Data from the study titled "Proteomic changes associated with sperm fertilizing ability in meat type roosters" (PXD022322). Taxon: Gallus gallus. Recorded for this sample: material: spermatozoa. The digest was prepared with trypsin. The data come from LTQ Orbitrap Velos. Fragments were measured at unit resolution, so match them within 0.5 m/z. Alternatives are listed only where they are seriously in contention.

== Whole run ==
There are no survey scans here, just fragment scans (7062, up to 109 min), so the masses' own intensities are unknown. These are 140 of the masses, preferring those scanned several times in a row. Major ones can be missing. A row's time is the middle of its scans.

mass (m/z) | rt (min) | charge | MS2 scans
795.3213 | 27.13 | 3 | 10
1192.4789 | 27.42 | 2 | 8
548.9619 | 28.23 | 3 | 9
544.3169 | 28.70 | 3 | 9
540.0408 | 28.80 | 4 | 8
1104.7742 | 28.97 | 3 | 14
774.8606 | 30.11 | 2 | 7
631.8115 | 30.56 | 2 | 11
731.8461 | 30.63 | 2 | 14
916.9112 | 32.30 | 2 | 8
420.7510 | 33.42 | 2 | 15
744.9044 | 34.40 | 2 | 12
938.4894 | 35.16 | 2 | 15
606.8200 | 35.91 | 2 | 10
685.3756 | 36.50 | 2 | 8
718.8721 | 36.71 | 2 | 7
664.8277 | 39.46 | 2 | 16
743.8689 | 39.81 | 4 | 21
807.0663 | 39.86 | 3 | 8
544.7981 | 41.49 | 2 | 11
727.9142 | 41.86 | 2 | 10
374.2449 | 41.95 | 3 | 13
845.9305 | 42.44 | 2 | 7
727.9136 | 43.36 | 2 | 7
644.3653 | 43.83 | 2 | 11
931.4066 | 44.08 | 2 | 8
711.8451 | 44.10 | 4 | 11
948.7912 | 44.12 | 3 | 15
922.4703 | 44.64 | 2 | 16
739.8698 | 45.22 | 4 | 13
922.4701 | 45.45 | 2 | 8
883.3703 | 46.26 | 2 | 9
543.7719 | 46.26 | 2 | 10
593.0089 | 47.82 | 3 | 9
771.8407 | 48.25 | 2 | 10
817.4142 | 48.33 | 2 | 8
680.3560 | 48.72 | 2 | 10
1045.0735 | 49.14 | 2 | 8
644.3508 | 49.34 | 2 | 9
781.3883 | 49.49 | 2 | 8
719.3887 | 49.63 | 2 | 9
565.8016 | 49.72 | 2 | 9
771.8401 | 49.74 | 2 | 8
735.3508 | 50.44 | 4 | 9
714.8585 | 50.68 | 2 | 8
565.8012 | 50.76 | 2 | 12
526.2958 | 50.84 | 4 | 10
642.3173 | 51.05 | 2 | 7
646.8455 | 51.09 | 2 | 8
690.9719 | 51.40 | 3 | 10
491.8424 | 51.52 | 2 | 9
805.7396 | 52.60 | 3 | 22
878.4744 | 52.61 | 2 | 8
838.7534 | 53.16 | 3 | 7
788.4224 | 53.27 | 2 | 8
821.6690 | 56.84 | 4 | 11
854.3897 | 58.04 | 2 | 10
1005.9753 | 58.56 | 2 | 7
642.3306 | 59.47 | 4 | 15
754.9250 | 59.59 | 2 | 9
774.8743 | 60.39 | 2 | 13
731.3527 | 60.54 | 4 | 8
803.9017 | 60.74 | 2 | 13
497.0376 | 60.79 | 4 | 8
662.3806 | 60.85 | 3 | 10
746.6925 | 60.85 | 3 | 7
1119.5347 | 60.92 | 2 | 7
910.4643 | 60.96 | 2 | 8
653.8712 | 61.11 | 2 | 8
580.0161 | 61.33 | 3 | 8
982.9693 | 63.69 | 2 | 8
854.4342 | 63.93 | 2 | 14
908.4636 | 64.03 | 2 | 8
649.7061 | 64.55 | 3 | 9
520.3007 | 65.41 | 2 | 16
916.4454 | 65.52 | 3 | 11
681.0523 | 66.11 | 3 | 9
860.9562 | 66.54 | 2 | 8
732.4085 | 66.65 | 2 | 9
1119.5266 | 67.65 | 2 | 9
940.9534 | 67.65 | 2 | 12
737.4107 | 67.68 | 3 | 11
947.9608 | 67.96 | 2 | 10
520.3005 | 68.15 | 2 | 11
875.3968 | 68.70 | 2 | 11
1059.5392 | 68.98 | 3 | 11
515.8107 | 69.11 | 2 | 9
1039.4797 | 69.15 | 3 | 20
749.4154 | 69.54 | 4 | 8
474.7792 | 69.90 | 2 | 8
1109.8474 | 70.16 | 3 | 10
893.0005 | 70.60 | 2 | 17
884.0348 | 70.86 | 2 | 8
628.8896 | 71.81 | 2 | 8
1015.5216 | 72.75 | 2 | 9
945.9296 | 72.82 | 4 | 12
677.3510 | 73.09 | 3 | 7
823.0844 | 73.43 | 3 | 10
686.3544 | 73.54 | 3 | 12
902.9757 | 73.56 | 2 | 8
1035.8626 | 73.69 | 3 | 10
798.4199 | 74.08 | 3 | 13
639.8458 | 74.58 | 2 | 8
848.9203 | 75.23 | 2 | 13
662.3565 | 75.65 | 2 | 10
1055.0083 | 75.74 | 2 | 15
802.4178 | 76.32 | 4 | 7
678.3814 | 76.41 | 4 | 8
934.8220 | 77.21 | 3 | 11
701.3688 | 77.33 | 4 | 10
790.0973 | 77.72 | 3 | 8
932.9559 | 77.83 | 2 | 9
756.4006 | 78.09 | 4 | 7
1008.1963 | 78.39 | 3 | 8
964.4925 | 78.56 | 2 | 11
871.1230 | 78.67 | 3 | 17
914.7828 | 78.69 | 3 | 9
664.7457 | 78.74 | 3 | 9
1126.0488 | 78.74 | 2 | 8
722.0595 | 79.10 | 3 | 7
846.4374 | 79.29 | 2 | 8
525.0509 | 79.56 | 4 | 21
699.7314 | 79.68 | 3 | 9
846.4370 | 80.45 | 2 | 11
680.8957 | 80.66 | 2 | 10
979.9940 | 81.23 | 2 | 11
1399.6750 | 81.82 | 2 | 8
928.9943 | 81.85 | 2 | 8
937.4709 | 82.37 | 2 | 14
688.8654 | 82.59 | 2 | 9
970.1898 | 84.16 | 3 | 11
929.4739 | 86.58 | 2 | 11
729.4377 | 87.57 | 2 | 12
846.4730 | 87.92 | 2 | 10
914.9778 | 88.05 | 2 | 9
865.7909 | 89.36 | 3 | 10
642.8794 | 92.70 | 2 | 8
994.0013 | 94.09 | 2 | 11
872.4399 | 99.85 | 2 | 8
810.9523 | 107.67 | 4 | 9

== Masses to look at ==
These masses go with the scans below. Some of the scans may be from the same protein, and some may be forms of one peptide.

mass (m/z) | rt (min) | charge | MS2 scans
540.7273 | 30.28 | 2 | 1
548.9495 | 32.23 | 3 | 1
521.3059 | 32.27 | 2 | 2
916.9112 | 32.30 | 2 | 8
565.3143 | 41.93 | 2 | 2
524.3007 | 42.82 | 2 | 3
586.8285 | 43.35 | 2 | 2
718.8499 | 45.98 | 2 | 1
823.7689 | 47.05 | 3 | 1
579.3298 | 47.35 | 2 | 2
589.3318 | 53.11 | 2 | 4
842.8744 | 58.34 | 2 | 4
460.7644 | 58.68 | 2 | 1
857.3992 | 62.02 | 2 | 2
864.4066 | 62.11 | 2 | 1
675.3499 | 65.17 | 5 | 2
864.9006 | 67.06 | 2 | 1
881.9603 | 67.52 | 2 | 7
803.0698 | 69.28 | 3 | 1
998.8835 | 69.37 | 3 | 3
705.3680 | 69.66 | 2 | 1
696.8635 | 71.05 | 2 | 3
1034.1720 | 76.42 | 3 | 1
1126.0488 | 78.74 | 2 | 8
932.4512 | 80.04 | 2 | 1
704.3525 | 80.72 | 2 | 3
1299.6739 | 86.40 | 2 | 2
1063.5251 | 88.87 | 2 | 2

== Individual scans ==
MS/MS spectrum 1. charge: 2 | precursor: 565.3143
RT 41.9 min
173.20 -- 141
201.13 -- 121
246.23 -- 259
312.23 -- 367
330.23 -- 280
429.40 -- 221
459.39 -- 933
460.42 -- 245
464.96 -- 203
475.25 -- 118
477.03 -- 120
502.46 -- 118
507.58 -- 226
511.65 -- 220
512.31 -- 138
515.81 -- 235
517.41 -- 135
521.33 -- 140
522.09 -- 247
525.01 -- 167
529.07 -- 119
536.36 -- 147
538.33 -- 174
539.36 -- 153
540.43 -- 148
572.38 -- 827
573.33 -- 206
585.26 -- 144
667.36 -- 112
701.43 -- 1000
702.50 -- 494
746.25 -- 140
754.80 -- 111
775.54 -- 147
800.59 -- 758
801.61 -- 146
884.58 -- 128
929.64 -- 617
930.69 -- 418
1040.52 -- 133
Explained peaks:
173.20  a2+
201.13  b2+
246.23  y2+
312.23  b3-H2O+
330.23  b3+
429.40  b4+
459.39  y4+
460.42  y4+ 13C
515.81  y9++
572.38  y5+
573.33  y5+ 13C
701.43  y6+
702.50  y6+ 13C
800.59  y7+
801.61  y7+ 13C
884.58  b8+
929.64  y8+
930.69  y8+ 13C
Top hit: VTEVEINVAR
Probability correct: 99%
Protein: Dynein axonemal heavy chain 17 (DNAH17, A0A8V1ALF6)

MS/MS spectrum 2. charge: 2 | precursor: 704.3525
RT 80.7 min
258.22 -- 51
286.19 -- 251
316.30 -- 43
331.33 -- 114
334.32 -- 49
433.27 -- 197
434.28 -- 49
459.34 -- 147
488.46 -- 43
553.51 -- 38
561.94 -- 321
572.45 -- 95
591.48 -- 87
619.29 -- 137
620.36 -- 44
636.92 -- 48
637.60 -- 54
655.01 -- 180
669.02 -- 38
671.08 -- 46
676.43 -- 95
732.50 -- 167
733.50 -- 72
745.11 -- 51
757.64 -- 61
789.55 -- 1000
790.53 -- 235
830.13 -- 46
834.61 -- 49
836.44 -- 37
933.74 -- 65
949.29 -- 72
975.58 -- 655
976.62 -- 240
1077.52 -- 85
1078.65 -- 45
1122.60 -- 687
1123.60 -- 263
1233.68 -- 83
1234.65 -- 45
Explained peaks:
258.22  a2+
286.19  b2+
331.33  y3+
433.27  b3+
434.28  b3+ 13C
459.34  y4+
488.46  y8++
561.94  y9++
572.45  y5+
591.48  a4+
619.29  b4+
620.36  b4+ 13C
655.01  y10++
676.43  b5+
732.50  y6+
733.50  y6+ 13C
789.55  y7+
790.53  y7+ 13C
836.44  b6+
975.58  y8+
976.62  y8+ 13C
1077.52  b8+
1078.65  b8+ 13C
1122.60  y9+
1123.60  y9+ 13C
1233.68  b10+
1234.65  b10+ 13C
Top hit: VWFWGC[Carbamidomethyl]IQGVR
Probability correct: 99%
Protein: Radial spoke head protein 9 homolog (RSPH9, A0A8V0ZAM7)

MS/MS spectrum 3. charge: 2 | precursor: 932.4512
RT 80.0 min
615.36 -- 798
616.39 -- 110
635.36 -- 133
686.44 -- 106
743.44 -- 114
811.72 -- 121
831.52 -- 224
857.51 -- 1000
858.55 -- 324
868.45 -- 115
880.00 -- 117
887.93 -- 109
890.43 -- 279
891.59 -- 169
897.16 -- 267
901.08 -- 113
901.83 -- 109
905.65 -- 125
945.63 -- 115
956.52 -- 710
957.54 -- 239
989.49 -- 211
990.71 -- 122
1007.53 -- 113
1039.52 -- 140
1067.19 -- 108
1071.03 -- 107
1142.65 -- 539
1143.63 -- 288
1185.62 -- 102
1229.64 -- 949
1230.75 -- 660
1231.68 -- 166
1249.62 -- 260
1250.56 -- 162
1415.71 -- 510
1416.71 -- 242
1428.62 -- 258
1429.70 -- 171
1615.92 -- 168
Explained peaks:
615.36  y5+
616.39  y5+ 13C
635.36  b5+
743.44  y6+
857.51  y7+
858.55  y7+ 13C
890.43  b7-H2O+
891.59  b7-H2O+ 13C
956.52  y8+
957.54  y8+ 13C
989.49  b8-H2O+
1007.53  b8+
1142.65  y9+
1143.63  y9+ 13C
1229.64  y10+
1230.75  y10+ 13C
1249.62  b10+
1250.56  b10+ 13C
1415.71  y11+
1416.71  y11+ 13C
1615.92  y13+
Top hit: TM[Oxidation]SLWSWVNQPEELK
Probability correct: 99%
Protein: Myotubularin-related protein 9 (MTMR9, A0A8V0YK87)

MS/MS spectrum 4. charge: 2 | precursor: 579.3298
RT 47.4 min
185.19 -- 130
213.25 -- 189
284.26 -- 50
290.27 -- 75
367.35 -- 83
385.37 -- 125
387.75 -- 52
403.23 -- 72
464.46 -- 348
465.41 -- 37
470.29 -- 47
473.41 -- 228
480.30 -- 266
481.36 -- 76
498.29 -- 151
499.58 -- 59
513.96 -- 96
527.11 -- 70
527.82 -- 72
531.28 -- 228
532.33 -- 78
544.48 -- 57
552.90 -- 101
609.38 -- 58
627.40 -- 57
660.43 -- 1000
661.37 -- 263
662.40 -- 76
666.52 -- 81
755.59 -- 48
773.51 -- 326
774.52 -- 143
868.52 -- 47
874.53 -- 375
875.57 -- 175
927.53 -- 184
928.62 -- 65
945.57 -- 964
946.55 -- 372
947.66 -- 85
Explained peaks:
185.19  a2+
213.25  b2+
284.26  b3+
290.27  y2+
367.35  b4-H2O+
385.37  b4+
403.23  y3+
464.46  y8-H2O++
473.41  y8++
480.30  b5-H2O+
481.36  b5-H2O+ 13C
498.29  b5+
513.96  y9-H2O++
531.28  y4+
532.33  y4+ 13C
609.38  b6-H2O+
627.40  b6+
660.43  y5+
661.37  y5+ 13C
755.59  b7+
773.51  y6+
774.52  y6+ 13C
868.52  b8+
874.53  y7+
875.57  y7+ 13C
927.53  y8-H2O+
945.57  y8+
946.55  y8+ 13C
Top hit: LVATIEQIDR
Probability correct: 99%
Protein: Radial spoke head protein 9 homolog (RSPH9, A0A8V0ZAM7)

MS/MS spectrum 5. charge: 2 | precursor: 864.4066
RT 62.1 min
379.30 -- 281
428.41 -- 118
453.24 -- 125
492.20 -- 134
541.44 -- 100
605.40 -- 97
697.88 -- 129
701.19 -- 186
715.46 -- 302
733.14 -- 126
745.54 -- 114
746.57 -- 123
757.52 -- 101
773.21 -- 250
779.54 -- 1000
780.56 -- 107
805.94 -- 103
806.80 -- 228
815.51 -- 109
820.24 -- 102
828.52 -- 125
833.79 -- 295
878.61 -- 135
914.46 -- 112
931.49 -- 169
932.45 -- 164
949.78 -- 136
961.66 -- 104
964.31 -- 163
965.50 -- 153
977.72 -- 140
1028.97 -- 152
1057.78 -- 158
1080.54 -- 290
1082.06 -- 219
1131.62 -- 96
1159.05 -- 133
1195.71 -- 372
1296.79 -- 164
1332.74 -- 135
Explained peaks:
379.30  y3+
492.20  y4+
605.40  y5+
745.54  b7-H2O+
746.57  b7-NH3+
779.54  y6+
780.56  y6+ 13C
878.61  y7+
931.49  b9-H2O+
1080.54  y9+
1195.71  y10+
1296.79  y11+
1332.74  b12-NH3+
Top hit: VFANTDDSVC[Propionamide]LLGM[Oxidation]R
Probability correct: 90%
Protein: ATP-dependent 6-phosphofructokinase (PFKP, A0A8V0XHN0)

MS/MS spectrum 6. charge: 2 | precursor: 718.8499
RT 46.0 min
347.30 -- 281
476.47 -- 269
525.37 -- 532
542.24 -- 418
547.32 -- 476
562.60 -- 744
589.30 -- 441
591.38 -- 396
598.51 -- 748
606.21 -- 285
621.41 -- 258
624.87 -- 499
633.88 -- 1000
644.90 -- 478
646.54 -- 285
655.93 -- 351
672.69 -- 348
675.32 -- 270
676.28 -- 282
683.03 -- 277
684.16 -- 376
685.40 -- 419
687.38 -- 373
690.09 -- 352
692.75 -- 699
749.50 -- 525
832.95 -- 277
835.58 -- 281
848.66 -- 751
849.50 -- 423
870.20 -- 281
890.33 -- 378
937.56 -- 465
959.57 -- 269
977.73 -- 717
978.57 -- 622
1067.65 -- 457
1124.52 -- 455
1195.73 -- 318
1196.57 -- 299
Explained peaks:
347.30  y3+
476.47  y4+
547.32  y5+
589.30  b6+
598.51  y11++
633.88  y12++
646.54  y6+
676.28  b7+
848.66  y8+
849.50  y8+ 13C
890.33  b9+
959.57  y9-H2O+
977.73  y9+
1124.52  y10+
1195.73  y11+
1196.57  y11+ 13C
Top hit: GIAAM[Oxidation]ESDVAELSK
Probability correct: 99%
Protein: Dynein axonemal heavy chain 17 (DNAH17, A0A8V1ALF6)

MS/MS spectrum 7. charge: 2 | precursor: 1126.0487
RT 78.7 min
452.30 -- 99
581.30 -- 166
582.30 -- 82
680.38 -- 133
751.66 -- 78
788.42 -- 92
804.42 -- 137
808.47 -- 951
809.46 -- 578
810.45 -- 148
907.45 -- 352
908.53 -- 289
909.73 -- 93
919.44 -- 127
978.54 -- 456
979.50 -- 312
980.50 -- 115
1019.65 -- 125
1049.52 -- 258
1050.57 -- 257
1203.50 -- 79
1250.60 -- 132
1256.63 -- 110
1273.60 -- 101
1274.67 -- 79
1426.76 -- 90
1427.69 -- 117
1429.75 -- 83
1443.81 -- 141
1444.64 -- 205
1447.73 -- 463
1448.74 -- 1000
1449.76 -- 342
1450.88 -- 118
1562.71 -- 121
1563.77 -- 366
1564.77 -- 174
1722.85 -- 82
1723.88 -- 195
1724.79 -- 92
Explained peaks:
452.30  y4+
581.30  y5+
582.30  y5+ 13C
680.38  y6+
804.42  b7+
808.47  y8+
809.46  y8+ 13C
907.45  y9+
978.54  y10+
979.50  y10+ 13C
1049.52  y11+
1256.63  b12-NH3+
1273.60  b12+
1274.67  b12+ 13C
1426.76  b14-NH3+
1429.75  y15-H2O+
1443.81  b14+
1447.73  y15+
1562.71  y16+
1722.85  y17+
Top hit: LTSLNC[Carbamidomethyl]DPTEAAAVGAVEASFK
Probability correct: 99%
Protein: Pyruvate kinase (PKLR, A0A8V0ZG96)

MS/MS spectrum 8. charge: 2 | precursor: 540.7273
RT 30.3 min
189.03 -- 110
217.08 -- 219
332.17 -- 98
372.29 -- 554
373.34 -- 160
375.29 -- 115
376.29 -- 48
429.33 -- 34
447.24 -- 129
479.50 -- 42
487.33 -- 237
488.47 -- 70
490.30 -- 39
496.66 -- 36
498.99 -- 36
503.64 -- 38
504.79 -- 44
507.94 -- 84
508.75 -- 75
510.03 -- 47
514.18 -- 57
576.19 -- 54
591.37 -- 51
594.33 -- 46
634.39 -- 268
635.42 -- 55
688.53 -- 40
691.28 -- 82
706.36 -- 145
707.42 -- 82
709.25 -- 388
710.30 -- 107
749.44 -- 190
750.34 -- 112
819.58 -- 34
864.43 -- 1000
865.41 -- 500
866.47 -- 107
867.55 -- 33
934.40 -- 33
Explained peaks:
189.03  a2+
217.08  b2+
332.17  b3+
372.29  y4+
373.34  y4+ 13C
375.29  y7++
429.33  b4-H2O+
447.24  b4+
487.33  y5+
488.47  y5+ 13C
576.19  b5-H2O+
594.33  b5+
634.39  y6+
635.42  y6+ 13C
691.28  b6-H2O+
709.25  b6+
710.30  b6+ 13C
749.44  y7+
750.34  y7+ 13C
864.43  y8+
865.41  y8+ 13C
934.40  b9+
Top hit: SEDDFDPGAK
Probability correct: 99%
Protein: Angiotensin-converting enzyme (ACE, Q10751)

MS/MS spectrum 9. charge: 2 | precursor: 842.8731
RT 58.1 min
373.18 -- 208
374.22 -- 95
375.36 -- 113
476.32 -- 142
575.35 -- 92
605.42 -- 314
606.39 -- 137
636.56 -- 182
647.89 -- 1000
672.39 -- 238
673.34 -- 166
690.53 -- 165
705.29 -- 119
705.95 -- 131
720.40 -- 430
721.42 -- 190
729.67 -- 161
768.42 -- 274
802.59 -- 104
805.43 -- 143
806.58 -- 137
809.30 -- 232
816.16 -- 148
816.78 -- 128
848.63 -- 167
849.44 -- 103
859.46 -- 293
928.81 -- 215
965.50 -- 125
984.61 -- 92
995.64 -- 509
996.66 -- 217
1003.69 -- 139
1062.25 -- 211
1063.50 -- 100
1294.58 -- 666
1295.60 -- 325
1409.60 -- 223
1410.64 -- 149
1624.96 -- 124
Explained peaks:
373.18  b3-H2O+
375.36  y3+
476.32  y4+
575.35  b5+
605.42  y5+
606.39  y5+ 13C
647.89  y11++
672.39  b6-H2O+
690.53  b6+
705.29  y12++
720.40  y6+
721.42  y6+ 13C
848.63  y7+
849.44  y7+ 13C
965.50  b8+
995.64  y8+
996.66  y8+ 13C
1063.50  b9-NH3+
1294.58  y11+
1295.60  y11+ 13C
1409.60  y12+ or b12+
Top hit: QFDPSDFQDETVTR
Probability correct: 99%
Protein: Angiotensin-converting enzyme (ACE, Q10751)

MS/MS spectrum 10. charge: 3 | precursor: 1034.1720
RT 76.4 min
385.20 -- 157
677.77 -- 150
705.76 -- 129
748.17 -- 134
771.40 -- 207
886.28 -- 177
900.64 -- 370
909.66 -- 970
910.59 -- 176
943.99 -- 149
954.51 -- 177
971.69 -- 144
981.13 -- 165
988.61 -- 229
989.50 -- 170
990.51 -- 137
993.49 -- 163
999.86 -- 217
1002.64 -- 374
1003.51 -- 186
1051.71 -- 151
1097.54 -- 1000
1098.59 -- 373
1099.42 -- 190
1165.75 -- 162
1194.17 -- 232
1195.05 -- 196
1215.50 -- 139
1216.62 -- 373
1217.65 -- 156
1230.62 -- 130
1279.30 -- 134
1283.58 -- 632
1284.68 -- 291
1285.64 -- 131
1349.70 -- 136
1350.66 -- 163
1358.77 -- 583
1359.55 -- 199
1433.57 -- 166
Explained peaks:
385.20  b3+
771.40  y6+
900.64  b15-H2O++
909.66  b15++
954.51  b8+
993.49  b16-H2O++
1002.64  b16++
1097.54  y9+
1098.59  y9+ 13C
1165.75  b19++
1194.17  y19-H2O++
1215.50  b20++
1216.62  b10+
1217.65  b10+ 13C
1279.30  b21++
1283.58  y10+
1284.68  y10+ 13C
1349.70  y22-H2O++
1358.77  y22++
Top hit: RLDPLTEEVYHTTFDWPNDVQIQQR
Probability correct: 90%
Protein: Adenylate kinase 8 (AK8, A0A8V1AJZ1)

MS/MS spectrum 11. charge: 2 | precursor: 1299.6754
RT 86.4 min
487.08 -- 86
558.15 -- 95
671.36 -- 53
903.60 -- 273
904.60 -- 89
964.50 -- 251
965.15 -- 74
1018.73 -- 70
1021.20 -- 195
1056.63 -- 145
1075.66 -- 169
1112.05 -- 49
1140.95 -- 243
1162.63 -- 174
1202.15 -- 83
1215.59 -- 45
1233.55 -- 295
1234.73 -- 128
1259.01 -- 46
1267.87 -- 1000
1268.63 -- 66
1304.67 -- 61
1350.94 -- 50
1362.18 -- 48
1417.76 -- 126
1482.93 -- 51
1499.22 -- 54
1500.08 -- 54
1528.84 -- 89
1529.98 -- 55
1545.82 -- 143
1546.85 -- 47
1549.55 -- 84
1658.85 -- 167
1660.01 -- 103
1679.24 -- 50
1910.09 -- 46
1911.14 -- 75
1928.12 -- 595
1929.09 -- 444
Explained peaks:
487.08  b4+
558.15  b5+
671.36  b6+
903.60  y8+
904.60  y8+ 13C
964.50  y19++
1018.73  y9+
1021.20  y20++
1056.63  y21++
1075.66  y10+
1140.95  y23++
1162.63  y11+
1215.59  y12-H2O+
1233.55  y12+
1234.73  y12+ 13C
1304.67  y13+
1417.76  y14+
1528.84  y15-NH3+
1529.98  y15-NH3+ 13C
1545.82  y15+
1546.85  y15+ 13C
1658.85  y16+
1660.01  y16+ 13C
1910.09  y19-H2O+
1911.14  y19-NH3+
1928.12  y19+
1929.09  y19+ 13C
Top hit: [Acetyl]-M[Oxidation]EPAALPTALQLAASGDTGLSLEKR
Probability correct: 99%
Protein: Radial spoke head protein 9 homolog (RSPH9, A0A8V0ZAM7)

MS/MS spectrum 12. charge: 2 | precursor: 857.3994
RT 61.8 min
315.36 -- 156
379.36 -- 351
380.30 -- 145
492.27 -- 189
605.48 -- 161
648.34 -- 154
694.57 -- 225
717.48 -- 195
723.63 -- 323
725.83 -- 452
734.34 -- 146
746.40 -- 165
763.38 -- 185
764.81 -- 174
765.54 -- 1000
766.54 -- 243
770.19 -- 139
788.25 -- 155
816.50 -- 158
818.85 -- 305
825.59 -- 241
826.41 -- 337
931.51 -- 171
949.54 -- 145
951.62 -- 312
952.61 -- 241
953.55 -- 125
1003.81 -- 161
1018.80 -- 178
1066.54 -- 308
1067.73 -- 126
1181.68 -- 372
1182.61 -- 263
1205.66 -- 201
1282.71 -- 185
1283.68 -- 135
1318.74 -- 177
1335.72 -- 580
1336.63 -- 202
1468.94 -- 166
Against scan 5, the neutral mass is about 14.01 Da lighter. Recurring here: that scan's y3+, y4+ and y5+. Shifted by that mass: that scan's y6+ to 765.54, y9+ to 1066.54, y10+ to 1181.68, y11+ to 1282.71.
Explained peaks:
379.36  y3+
492.27  y4+
605.48  y5+
648.34  b6+
746.40  b7-NH3+
763.38  b7+
765.54  y6+
766.54  y6+ 13C
931.51  b9-H2O+
949.54  b9+
951.62  y8+
952.61  y8+ 13C
1066.54  y9+
1067.73  y9+ 13C
1181.68  y10+
1182.61  y10+ 13C
1205.66  b11-NH3+
1282.71  y11+
1283.68  y11+ 13C
1318.74  b12-NH3+
1335.72  b12+
1336.63  b12+ 13C
Top hit: VFANTDDSVC[Carbamidomethyl]LLGM[Oxidation]R
Probability correct: 99%
Protein: ATP-dependent 6-phosphofructokinase (PFKP, A0A8V0XHN0)

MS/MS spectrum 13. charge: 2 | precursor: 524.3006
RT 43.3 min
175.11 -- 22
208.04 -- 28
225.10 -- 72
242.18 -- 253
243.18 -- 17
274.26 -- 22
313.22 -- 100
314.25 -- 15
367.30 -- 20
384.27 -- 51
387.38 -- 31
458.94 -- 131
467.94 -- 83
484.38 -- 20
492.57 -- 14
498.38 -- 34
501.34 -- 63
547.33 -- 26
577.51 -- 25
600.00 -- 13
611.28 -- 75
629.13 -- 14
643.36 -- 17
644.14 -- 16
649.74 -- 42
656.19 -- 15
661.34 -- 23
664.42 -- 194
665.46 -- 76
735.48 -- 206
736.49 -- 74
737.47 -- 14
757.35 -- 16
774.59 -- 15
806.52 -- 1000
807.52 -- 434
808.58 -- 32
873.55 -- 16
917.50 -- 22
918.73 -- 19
Explained peaks:
175.11  y1+
225.10  b2-NH3+
242.18  b2+
274.26  y2+
313.22  b3+
367.30  b4-NH3+
384.27  b4+
387.38  y3+
467.94  y8++
484.38  y4-NH3+
501.34  y4+
547.33  b5+
643.36  b6-H2O+
661.34  b6+
664.42  y5+
665.46  y5+ 13C
735.48  y6+
736.49  y6+ 13C
806.52  y7+
807.52  y7+ 13C
873.55  b8+
917.50  y8-NH3+
Top hit: LQAAYNLVR
Probability correct: 99%
Protein: ATP-dependent 6-phosphofructokinase (PFKP, A0A8V0XHN0)

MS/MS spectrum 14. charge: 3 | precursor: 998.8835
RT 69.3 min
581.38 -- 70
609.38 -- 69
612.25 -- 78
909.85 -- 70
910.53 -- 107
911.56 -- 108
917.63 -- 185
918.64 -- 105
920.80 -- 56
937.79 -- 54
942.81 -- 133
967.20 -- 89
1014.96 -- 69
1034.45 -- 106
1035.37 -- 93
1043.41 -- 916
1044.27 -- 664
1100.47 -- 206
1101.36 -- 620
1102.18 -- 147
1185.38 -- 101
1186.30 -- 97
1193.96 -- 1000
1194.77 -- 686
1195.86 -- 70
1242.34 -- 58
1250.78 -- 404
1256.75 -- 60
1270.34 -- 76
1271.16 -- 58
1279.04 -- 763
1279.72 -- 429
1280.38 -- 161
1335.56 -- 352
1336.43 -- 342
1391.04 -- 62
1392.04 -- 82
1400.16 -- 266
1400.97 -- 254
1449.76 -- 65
Explained peaks:
581.38  a6+
609.38  b6+
612.25  y5+
909.85  y16++
910.53  b8+
911.56  b17++
917.63  y8+
918.64  y8+ 13C
1014.96  y18++
1034.45  y19-H2O++ or y19-NH3++
1043.41  y19++
1100.47  y20++
1193.96  y21++
1279.04  y23++
1335.56  y24++
1391.04  y25-H2O++
1400.16  y25++
1449.76  y26++
Top hit: PVELGLWDGPLSLSEVEQKPAHPLRVK
Probability correct: 90%
Protein: Phosphatidylethanolamine-binding protein 1 (PEBP1, A0A8V0ZTA5)

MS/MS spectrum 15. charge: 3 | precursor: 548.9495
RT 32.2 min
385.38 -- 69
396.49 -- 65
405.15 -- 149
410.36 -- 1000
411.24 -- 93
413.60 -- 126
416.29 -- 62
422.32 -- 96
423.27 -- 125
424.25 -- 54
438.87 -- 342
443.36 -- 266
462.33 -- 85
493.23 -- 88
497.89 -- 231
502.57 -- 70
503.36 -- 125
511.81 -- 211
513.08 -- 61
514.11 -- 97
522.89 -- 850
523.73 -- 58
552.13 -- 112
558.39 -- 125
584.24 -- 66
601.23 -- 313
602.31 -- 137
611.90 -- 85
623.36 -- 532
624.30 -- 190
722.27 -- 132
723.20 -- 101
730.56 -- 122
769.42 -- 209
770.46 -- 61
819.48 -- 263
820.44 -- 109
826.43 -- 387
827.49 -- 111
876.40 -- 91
Explained peaks:
385.38  b8++
410.36  y7++
413.60  b9++
423.27  y3+
438.87  y8++
443.36  b4+
462.33  b10++
511.81  b11++
522.89  y10++
558.39  y11++
584.24  b6-NH3+
601.23  b6+
602.31  b6+ 13C
611.90  b13++
623.36  y5+
624.30  y5+ 13C
722.27  y6+
730.56  y14++
769.42  b8+
770.46  b8+ 13C
819.48  y7+
820.44  y7+ 13C
826.43  b9+
827.49  b9+ 13C
876.40  y8+
Top hit: ANKESAPAGPVAETFR
Probability correct: 99%
Protein: Hydroxysteroid dehydrogenase-like protein 2 (HSDL2, A0A8V0XTZ1)

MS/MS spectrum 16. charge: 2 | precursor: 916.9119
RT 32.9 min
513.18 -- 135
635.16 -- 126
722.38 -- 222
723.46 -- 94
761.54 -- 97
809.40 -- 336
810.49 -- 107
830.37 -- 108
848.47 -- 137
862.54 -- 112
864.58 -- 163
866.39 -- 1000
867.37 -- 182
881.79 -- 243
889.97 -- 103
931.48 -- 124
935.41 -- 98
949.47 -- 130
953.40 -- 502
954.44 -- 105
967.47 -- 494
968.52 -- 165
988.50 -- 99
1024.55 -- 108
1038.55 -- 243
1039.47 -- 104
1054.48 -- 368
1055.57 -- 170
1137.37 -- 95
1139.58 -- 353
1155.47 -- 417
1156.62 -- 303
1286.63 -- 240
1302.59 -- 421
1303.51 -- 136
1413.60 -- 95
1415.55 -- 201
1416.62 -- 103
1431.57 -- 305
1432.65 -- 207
Explained peaks:
513.18  b6-H2O+
635.16  y6+
722.38  y7+
723.46  y7+ 13C
809.40  y8+
810.49  y8+ 13C
848.47  y9-H2O+
864.58  y18-H2O++
866.39  y9+
867.37  y9+ 13C
935.41  y10-H2O+
949.47  b10-H2O+
953.40  y10+
954.44  y10+ 13C
967.47  b10+
968.52  b10+ 13C
1024.55  b11+
1054.48  y11+
1055.57  y11+ 13C
1155.47  y12+
1156.62  y12+ 13C
1302.59  y13+
1303.51  y13+ 13C
1413.60  b15+
1431.57  y14+
1432.65  y14+ 13C
Top hit: SASGVEFTTSGSSNTDTGK
Probability correct: 90%
Protein: Non-selective voltage-gated ion channel VDAC2 (VDAC2, A0A8V0ZV58)

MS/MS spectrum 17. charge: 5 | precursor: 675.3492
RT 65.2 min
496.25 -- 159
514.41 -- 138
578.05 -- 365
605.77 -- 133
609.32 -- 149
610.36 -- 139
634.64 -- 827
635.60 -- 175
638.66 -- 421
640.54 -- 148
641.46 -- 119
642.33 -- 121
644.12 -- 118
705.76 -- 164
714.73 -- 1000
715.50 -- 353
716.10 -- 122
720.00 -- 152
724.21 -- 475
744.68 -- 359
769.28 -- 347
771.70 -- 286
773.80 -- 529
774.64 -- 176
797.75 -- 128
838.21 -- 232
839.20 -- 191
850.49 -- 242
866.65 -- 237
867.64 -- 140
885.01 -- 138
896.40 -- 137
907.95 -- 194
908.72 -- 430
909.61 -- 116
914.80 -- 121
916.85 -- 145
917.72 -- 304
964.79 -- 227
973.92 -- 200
Explained peaks:
496.25  y4+
578.05  y10++ or b16+++
609.32  y5+
634.64  y11++
724.21  b13++
838.21  b15++
866.65  b16++
914.80  y16++
Top hit: ADNVVLHRPFEPAVEGTLC[Carbamidomethyl]LTGHHLIFSSR
Probability correct: 90%
Protein: Myotubularin-related protein 9 (MTMR9, A0A8V0YK87)

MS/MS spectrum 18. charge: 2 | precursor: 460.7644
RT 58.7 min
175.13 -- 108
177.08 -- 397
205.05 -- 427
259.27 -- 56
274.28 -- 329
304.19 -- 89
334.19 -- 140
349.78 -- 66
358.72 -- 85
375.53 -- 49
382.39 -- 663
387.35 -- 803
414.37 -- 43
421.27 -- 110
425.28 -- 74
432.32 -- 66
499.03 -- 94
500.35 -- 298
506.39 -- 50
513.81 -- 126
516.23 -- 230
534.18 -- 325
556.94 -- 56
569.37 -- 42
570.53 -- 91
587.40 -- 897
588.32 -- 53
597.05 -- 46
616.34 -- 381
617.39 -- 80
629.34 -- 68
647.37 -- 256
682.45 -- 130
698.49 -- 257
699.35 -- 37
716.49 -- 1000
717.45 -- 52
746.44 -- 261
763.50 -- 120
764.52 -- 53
Explained peaks:
175.13  y1+
177.08  a2+
205.05  b2+
274.28  y2+
334.19  b3+
349.78  y6-H2O++
358.72  y6++
387.35  y3+
421.27  b4+
432.32  y7++
500.35  y4+
516.23  b5-H2O+
534.18  b5+
569.37  y5-H2O+
587.40  y5+
588.32  y5+ 13C
629.34  b6-H2O+
647.37  b6+
698.49  y6-H2O+
716.49  y6+
717.45  y6+ 13C
746.44  b7+
Top hit: GFESLIVR
Probability correct: 99%
Protein: Myotubularin-related protein 9 (MTMR9, A0A8V0YK87)

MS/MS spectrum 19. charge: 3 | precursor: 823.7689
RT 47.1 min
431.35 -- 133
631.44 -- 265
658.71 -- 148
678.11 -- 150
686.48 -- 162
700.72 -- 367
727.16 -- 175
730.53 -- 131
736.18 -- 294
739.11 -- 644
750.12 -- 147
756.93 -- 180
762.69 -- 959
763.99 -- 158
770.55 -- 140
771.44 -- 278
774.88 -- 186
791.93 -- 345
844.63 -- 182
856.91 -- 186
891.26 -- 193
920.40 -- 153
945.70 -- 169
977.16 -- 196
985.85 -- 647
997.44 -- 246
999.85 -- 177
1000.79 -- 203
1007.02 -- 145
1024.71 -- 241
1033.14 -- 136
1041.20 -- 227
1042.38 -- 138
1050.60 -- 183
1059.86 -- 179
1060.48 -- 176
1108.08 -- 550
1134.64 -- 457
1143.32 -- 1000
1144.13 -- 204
Explained peaks:
431.35  y3+
631.44  y5+
686.48  y12++
700.72  y18+++
730.53  y6+
736.18  y13++
739.11  y19+++
762.69  y20+++
844.63  y7+
856.91  y15++
920.40  b17++
945.70  y8+
985.85  y17++
999.85  b9+
1059.86  y9+
1143.32  y20++
Top hit: AIADEEELKVQAINTNVAEKQR
Probability correct: 99%
Protein: Dynein axonemal heavy chain 17 (DNAH17, A0A8V1ALF6)

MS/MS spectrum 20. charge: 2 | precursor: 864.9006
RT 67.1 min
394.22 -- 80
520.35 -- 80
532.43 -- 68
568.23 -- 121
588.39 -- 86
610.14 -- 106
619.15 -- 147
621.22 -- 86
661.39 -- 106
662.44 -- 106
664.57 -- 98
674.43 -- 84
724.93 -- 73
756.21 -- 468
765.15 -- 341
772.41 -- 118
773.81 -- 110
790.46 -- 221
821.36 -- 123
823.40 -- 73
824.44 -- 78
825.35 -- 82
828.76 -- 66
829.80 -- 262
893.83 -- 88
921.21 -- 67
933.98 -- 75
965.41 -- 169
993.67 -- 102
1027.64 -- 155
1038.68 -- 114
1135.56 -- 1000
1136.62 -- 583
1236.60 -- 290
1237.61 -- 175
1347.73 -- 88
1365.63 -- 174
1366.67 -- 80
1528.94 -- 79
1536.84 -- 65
Explained peaks:
532.43  y4+
568.23  y9++
619.15  y10++
661.39  y5+
674.43  y11-H2O++ or b6-NH3+
756.21  y12-H2O++
765.15  y12++
772.41  y6-H2O+
790.46  y6+
821.36  y13++
1038.68  y8+
1135.56  y9+
1136.62  y9+ 13C
1236.60  y10+
1237.61  y10+ 13C
1347.73  y11-H2O+
1365.63  y11+
1366.67  y11+ 13C
1536.84  b13-H2O+
Top hit: SLYETPTFEEDLER
Probability correct: 99%
Protein: Angiotensin-converting enzyme (ACE, Q10751)

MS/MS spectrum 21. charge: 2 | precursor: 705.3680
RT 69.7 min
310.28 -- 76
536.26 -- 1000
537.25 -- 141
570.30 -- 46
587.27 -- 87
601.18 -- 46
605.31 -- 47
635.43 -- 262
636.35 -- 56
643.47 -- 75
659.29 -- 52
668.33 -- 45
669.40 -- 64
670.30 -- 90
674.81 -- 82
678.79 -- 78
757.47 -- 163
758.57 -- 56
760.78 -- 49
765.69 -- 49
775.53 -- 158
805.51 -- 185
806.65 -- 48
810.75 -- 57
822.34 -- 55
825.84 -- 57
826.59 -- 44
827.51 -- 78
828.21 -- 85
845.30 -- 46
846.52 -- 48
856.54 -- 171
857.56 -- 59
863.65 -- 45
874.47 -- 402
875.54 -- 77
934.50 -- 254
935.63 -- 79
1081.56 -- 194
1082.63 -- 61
Explained peaks:
310.28  y2+
536.26  y4+
537.25  y4+ 13C
587.27  b6-H2O+
605.31  b6+
635.43  y5+
636.35  y5+ 13C
757.47  b8-H2O+
758.57  b8-H2O+ 13C
775.53  b8+
805.51  y7+
806.65  y7+ 13C
846.52  a9+
856.54  b9-H2O+
857.56  b9-H2O+ 13C
874.47  b9+
875.54  b9+ 13C
934.50  y8+
935.63  y8+ 13C
1081.56  y9+
Top hit: SAGLFEVAVPEYK
Probability correct: 99%
Protein: Dynein axonemal heavy chain 17 (DNAH17, A0A8V1ALF6)

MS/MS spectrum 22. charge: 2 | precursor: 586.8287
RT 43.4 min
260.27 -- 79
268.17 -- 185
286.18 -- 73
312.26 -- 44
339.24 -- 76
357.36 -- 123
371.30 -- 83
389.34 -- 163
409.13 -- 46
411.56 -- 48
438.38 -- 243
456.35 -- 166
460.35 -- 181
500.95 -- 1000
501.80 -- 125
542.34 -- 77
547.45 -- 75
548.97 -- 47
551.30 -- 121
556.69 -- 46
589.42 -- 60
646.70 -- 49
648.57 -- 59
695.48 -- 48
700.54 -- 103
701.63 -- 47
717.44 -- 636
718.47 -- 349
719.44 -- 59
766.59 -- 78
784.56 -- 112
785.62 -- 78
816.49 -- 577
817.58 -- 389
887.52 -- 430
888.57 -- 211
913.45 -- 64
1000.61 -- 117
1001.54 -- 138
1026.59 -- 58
Explained peaks:
260.27  y2+
268.17  b3-H2O+
339.24  b4-H2O+
357.36  b4+
371.30  y3-H2O+
389.34  y3+
438.38  b5-H2O+
456.35  b5+
460.35  y4+
500.95  y9++
542.34  y10-H2O++
551.30  y10++
589.42  y5+
695.48  b7-H2O+
717.44  y6+
718.47  y6+ 13C
766.59  b8-H2O+
784.56  b8+
816.49  y7+
817.58  y7+ 13C
887.52  y8+
888.57  y8+ 13C
913.45  b9+
1000.61  y9+
1026.59  b10+
Top hit: ATLAVQEAELK
Probability correct: 99%
Protein: Dynein axonemal heavy chain 17 (DNAH17, A0A8V1ALF6)

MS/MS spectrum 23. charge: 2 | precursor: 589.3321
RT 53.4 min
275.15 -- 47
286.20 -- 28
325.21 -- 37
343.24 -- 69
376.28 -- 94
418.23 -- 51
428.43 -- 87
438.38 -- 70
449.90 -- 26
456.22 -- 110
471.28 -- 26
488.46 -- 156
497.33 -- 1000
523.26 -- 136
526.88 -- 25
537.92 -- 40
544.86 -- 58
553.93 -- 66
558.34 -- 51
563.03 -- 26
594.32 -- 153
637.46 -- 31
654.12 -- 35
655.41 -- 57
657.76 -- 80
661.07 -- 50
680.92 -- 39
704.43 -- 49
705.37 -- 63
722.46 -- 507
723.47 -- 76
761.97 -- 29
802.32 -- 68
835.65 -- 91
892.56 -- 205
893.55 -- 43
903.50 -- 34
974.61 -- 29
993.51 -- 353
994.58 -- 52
Explained peaks:
275.15  y3+
286.20  b3+
325.21  b4-H2O+
343.24  b4+
376.28  y4+
418.23  y8++
428.43  a5+
438.38  b5-H2O+
456.22  b5+
488.46  y10-H2O++
497.33  y10++
523.26  y5+
553.93  y11++
594.32  y6+
637.46  b7-H2O+
655.41  b7+
704.43  y7-H2O+
705.37  y7-NH3+
722.46  y7+
723.47  y7+ 13C
835.65  y8+
892.56  y9+
893.55  y9+ 13C
903.50  b9+
974.61  b10+
993.51  y10+
994.58  y10+ 13C
Top hit: AITGIQAFTAGK
Probability correct: 99%
Protein: Glutaryl-CoA dehydrogenase, mitochondrial (GCDH, A0A8V0XKI1)

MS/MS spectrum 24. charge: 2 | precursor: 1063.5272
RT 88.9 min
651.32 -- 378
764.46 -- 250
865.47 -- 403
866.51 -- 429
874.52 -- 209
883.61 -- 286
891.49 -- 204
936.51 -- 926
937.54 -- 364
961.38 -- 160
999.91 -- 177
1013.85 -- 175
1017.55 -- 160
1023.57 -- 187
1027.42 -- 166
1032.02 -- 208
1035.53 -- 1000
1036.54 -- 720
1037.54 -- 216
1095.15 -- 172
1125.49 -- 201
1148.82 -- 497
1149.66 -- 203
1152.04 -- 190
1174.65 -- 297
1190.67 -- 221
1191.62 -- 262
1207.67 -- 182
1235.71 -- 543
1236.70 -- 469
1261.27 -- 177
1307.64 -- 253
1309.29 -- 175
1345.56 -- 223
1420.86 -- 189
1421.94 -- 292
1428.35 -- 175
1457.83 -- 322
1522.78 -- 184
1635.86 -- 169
Explained peaks:
651.32  y6+
764.46  y7+
865.47  y8+
874.52  b8-NH3+
891.49  b8+
936.51  y9+
937.54  y9+ 13C
961.38  b9-NH3+
1017.55  y10-H2O+
1035.53  y10+
1036.54  y10+ 13C
1148.82  y11+
1149.66  y11+ 13C
1190.67  b11+
1235.71  y12+
1236.70  y12+ 13C
1420.86  y14+
1457.83  b14-H2O+
1635.86  y16+
Top hit: DDLFNTNASIVATLTTAC[Carbamidomethyl]AK
Probability correct: 90%
Protein: Malate dehydrogenase (MDH2, E1BVT3)

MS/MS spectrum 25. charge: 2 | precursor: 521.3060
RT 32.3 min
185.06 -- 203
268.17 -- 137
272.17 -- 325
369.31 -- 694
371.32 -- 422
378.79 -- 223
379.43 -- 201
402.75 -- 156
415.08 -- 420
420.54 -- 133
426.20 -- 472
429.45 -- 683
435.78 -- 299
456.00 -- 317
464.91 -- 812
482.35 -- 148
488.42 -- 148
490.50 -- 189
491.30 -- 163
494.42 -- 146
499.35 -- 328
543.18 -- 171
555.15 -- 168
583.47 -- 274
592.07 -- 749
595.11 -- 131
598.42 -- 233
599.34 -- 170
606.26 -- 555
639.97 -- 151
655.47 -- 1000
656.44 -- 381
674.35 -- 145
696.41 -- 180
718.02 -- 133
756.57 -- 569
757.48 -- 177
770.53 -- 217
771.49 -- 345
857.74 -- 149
Explained peaks:
185.06  b2+
268.17  b3-H2O+
272.17  y2+
371.32  y3+
378.79  y7++
426.20  b5-H2O+
429.45  y8++
464.91  y9++
482.35  y4-NH3+
499.35  y4+
543.18  b6+
598.42  y5+
655.47  y6+
656.44  y6+ 13C
756.57  y7+
757.48  y7+ 13C
770.53  b8+
Top hit: [Acetyl]-AATTGVKVPR
Probability correct: 99%
Protein: Ubiquitin-conjugating enzyme E2 variant 1 (UBE2V1, Q90879)

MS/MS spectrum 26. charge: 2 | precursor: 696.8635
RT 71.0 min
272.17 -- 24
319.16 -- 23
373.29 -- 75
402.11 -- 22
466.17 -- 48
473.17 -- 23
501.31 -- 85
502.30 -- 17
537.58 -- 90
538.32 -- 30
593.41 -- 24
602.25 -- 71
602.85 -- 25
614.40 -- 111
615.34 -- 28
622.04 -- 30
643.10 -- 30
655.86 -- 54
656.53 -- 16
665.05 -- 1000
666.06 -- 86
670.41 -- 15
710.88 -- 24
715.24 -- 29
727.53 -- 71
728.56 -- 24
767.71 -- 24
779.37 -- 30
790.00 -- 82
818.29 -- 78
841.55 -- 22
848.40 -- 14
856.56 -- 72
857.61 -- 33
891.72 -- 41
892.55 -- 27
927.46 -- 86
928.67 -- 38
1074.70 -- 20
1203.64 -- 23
Explained peaks:
272.17  y2+
319.16  b2+
373.29  y3+
466.17  b3+
501.31  y4+
502.30  y4+ 13C
537.58  y9++
593.41  y10-H2O++
614.40  y5+
615.34  y5+ 13C
727.53  y6+
728.56  y6+ 13C
779.37  b6+
856.56  y7+
857.61  y7+ 13C
927.46  y8+
1074.70  y9+
1203.64  y10+
Top hit: [Acetyl]-M[Oxidation]EFAELIKTPR
Probability correct: 99%
Protein: Myotubularin-related protein 9 (MTMR9, A0A8V0YK87)

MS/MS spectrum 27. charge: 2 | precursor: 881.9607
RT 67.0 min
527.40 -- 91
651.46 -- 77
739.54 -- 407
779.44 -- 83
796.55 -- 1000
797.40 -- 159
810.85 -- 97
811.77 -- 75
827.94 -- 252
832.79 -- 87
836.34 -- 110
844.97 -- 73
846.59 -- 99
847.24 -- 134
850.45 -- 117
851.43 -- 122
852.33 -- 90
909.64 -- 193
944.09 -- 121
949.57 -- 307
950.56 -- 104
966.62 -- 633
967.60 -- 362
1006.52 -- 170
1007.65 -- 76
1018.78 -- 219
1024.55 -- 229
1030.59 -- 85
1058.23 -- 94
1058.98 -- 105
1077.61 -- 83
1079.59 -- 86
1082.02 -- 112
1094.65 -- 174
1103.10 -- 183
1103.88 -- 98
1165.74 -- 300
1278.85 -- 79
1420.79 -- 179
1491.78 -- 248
Explained peaks:
527.40  y5+
651.46  b6-H2O+
739.54  y7+
779.44  b7-H2O+ or y8-NH3+
796.55  y8+
909.64  y9+
949.57  b9-H2O+ or y10-NH3+
966.62  y10+
1006.52  b10-H2O+
1024.55  b10+
1077.61  y11-NH3+
1094.65  y11+
1165.74  y12+
1278.85  y13+
1420.79  b14+
1491.78  b15+
Top hit: GTYYIAQGLGPDLAAPR
Probability correct: 99%
Protein: Radial spoke head protein 9 homolog (RSPH9, A0A8V0ZAM7)

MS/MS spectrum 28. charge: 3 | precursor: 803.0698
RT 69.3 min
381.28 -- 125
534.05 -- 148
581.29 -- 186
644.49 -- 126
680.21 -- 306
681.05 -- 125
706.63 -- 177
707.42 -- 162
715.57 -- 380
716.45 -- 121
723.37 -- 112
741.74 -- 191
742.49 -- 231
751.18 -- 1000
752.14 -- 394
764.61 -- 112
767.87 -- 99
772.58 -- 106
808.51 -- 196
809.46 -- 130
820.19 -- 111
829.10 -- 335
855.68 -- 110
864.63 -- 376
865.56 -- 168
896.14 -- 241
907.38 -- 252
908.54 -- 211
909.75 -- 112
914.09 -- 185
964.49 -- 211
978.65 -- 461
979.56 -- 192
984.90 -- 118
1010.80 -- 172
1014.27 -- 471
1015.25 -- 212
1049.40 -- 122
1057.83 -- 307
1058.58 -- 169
Relative to scan 7, this peptide measures about 156.10 Da heavier. Shared peaks include that scan's y5+, y8+ and y9+.
Explained peaks:
381.28  y3+
581.29  y5+
644.49  b11++
680.21  y6+ or b12++
715.57  b13++
751.18  b14++ or y7+
808.51  y8+
809.46  y8+ 13C
829.10  b16++
864.63  b17++
907.38  y9+
914.09  b18++
978.65  y10+ or b19++
1014.27  b20++
1057.83  b21++
Top hit: RLTSLNC[Carbamidomethyl]DPTEAAAVGAVEASFK
Probability correct: 90%
Protein: Pyruvate kinase (PKLR, A0A8V0ZG96)

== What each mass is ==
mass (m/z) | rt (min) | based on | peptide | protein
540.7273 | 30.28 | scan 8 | SEDDFDPGAK | ACE
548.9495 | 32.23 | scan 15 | ANKESAPAGPVAETFR | HSDL2
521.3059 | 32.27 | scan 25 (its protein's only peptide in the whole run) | [Acetyl]-AATTGVKVPR | UBE2V1 (rests on one peptide)
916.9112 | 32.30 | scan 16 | SASGVEFTTSGSSNTDTGK | VDAC2
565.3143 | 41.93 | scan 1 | VTEVEINVAR | DNAH17
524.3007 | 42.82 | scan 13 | LQAAYNLVR | PFKP
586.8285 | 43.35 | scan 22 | ATLAVQEAELK | DNAH17
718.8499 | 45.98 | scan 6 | GIAAM[Oxidation]ESDVAELSK | DNAH17
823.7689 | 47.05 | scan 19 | AIADEEELKVQAINTNVAEKQR | DNAH17
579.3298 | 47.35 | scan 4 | LVATIEQIDR | RSPH9
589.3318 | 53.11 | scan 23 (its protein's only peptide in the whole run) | AITGIQAFTAGK | GCDH (rests on one peptide)
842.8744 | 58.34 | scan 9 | QFDPSDFQDETVTR | ACE
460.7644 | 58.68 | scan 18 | GFESLIVR | MTMR9
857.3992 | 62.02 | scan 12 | VFANTDDSVC[Carbamidomethyl]LLGM[Oxidation]R | PFKP
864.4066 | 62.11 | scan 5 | VFANTDDSVC[Propionamide]LLGM[Oxidation]R | PFKP
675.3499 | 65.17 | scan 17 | ADNVVLHRPFEPAVEGTLC[Carbamidomethyl]LTGHHLIFSSR | MTMR9
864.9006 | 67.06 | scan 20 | SLYETPTFEEDLER | ACE
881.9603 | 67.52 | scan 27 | GTYYIAQGLGPDLAAPR | RSPH9
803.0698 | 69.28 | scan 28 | RLTSLNC[Carbamidomethyl]DPTEAAAVGAVEASFK | PKLR
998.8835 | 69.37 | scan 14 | PVELGLWDGPLSLSEVEQKPAHPLRVK | PEBP1
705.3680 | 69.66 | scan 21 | SAGLFEVAVPEYK | DNAH17
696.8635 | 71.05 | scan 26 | [Acetyl]-M[Oxidation]EFAELIKTPR | MTMR9
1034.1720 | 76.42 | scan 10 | RLDPLTEEVYHTTFDWPNDVQIQQR | AK8
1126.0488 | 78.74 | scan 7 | LTSLNC[Carbamidomethyl]DPTEAAAVGAVEASFK | PKLR
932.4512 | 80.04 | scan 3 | TM[Oxidation]SLWSWVNQPEELK | MTMR9
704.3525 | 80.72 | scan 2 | VWFWGC[Carbamidomethyl]IQGVR | RSPH9
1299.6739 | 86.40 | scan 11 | [Acetyl]-M[Oxidation]EPAALPTALQLAASGDTGLSLEKR | RSPH9
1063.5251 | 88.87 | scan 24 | DDLFNTNASIVATLTTAC[Carbamidomethyl]AK | MDH2

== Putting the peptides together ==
- Scans 1, 6, 19, 21 and 22: 5 peptides of Dynein axonemal heavy chain 17 (DNAH17, A0A8V1ALF6). These scans cover residues 1231-1257, 3054-3064, 3089-3110 and 3629-3638 of its 4452 residues.
- Scans 2, 4, 11 and 27: 4 peptides of Radial spoke head protein 9 homolog (RSPH9, A0A8V0ZAM7). These scans cover residues 1-25, 44-71 and 139-148 of its 355 residues.
- Scans 3, 17, 18 and 26: 4 peptides of Myotubularin-related protein 9 (MTMR9, A0A8V0YK87). These scans cover residues 1-41, 361-368 and 455-469 of its 563 residues.
- Scans 5, 12 and 13: 2 peptides of ATP-dependent 6-phosphofructokinase (PFKP, A0A8V0XHN0). These scans cover residues 99-107 and 752-766 of its 835 residues.
- Scans 7 and 28: 2 peptides of Pyruvate kinase (PKLR, A0A8V0ZG96). These scans cover residues 562-584 of its 693 residues.
- Scans 8, 9 and 20: 3 peptides of Angiotensin-converting enzyme (ACE, Q10751). These scans cover residues 692-705, 813-826 and 1093-1102 of its 1281 residues.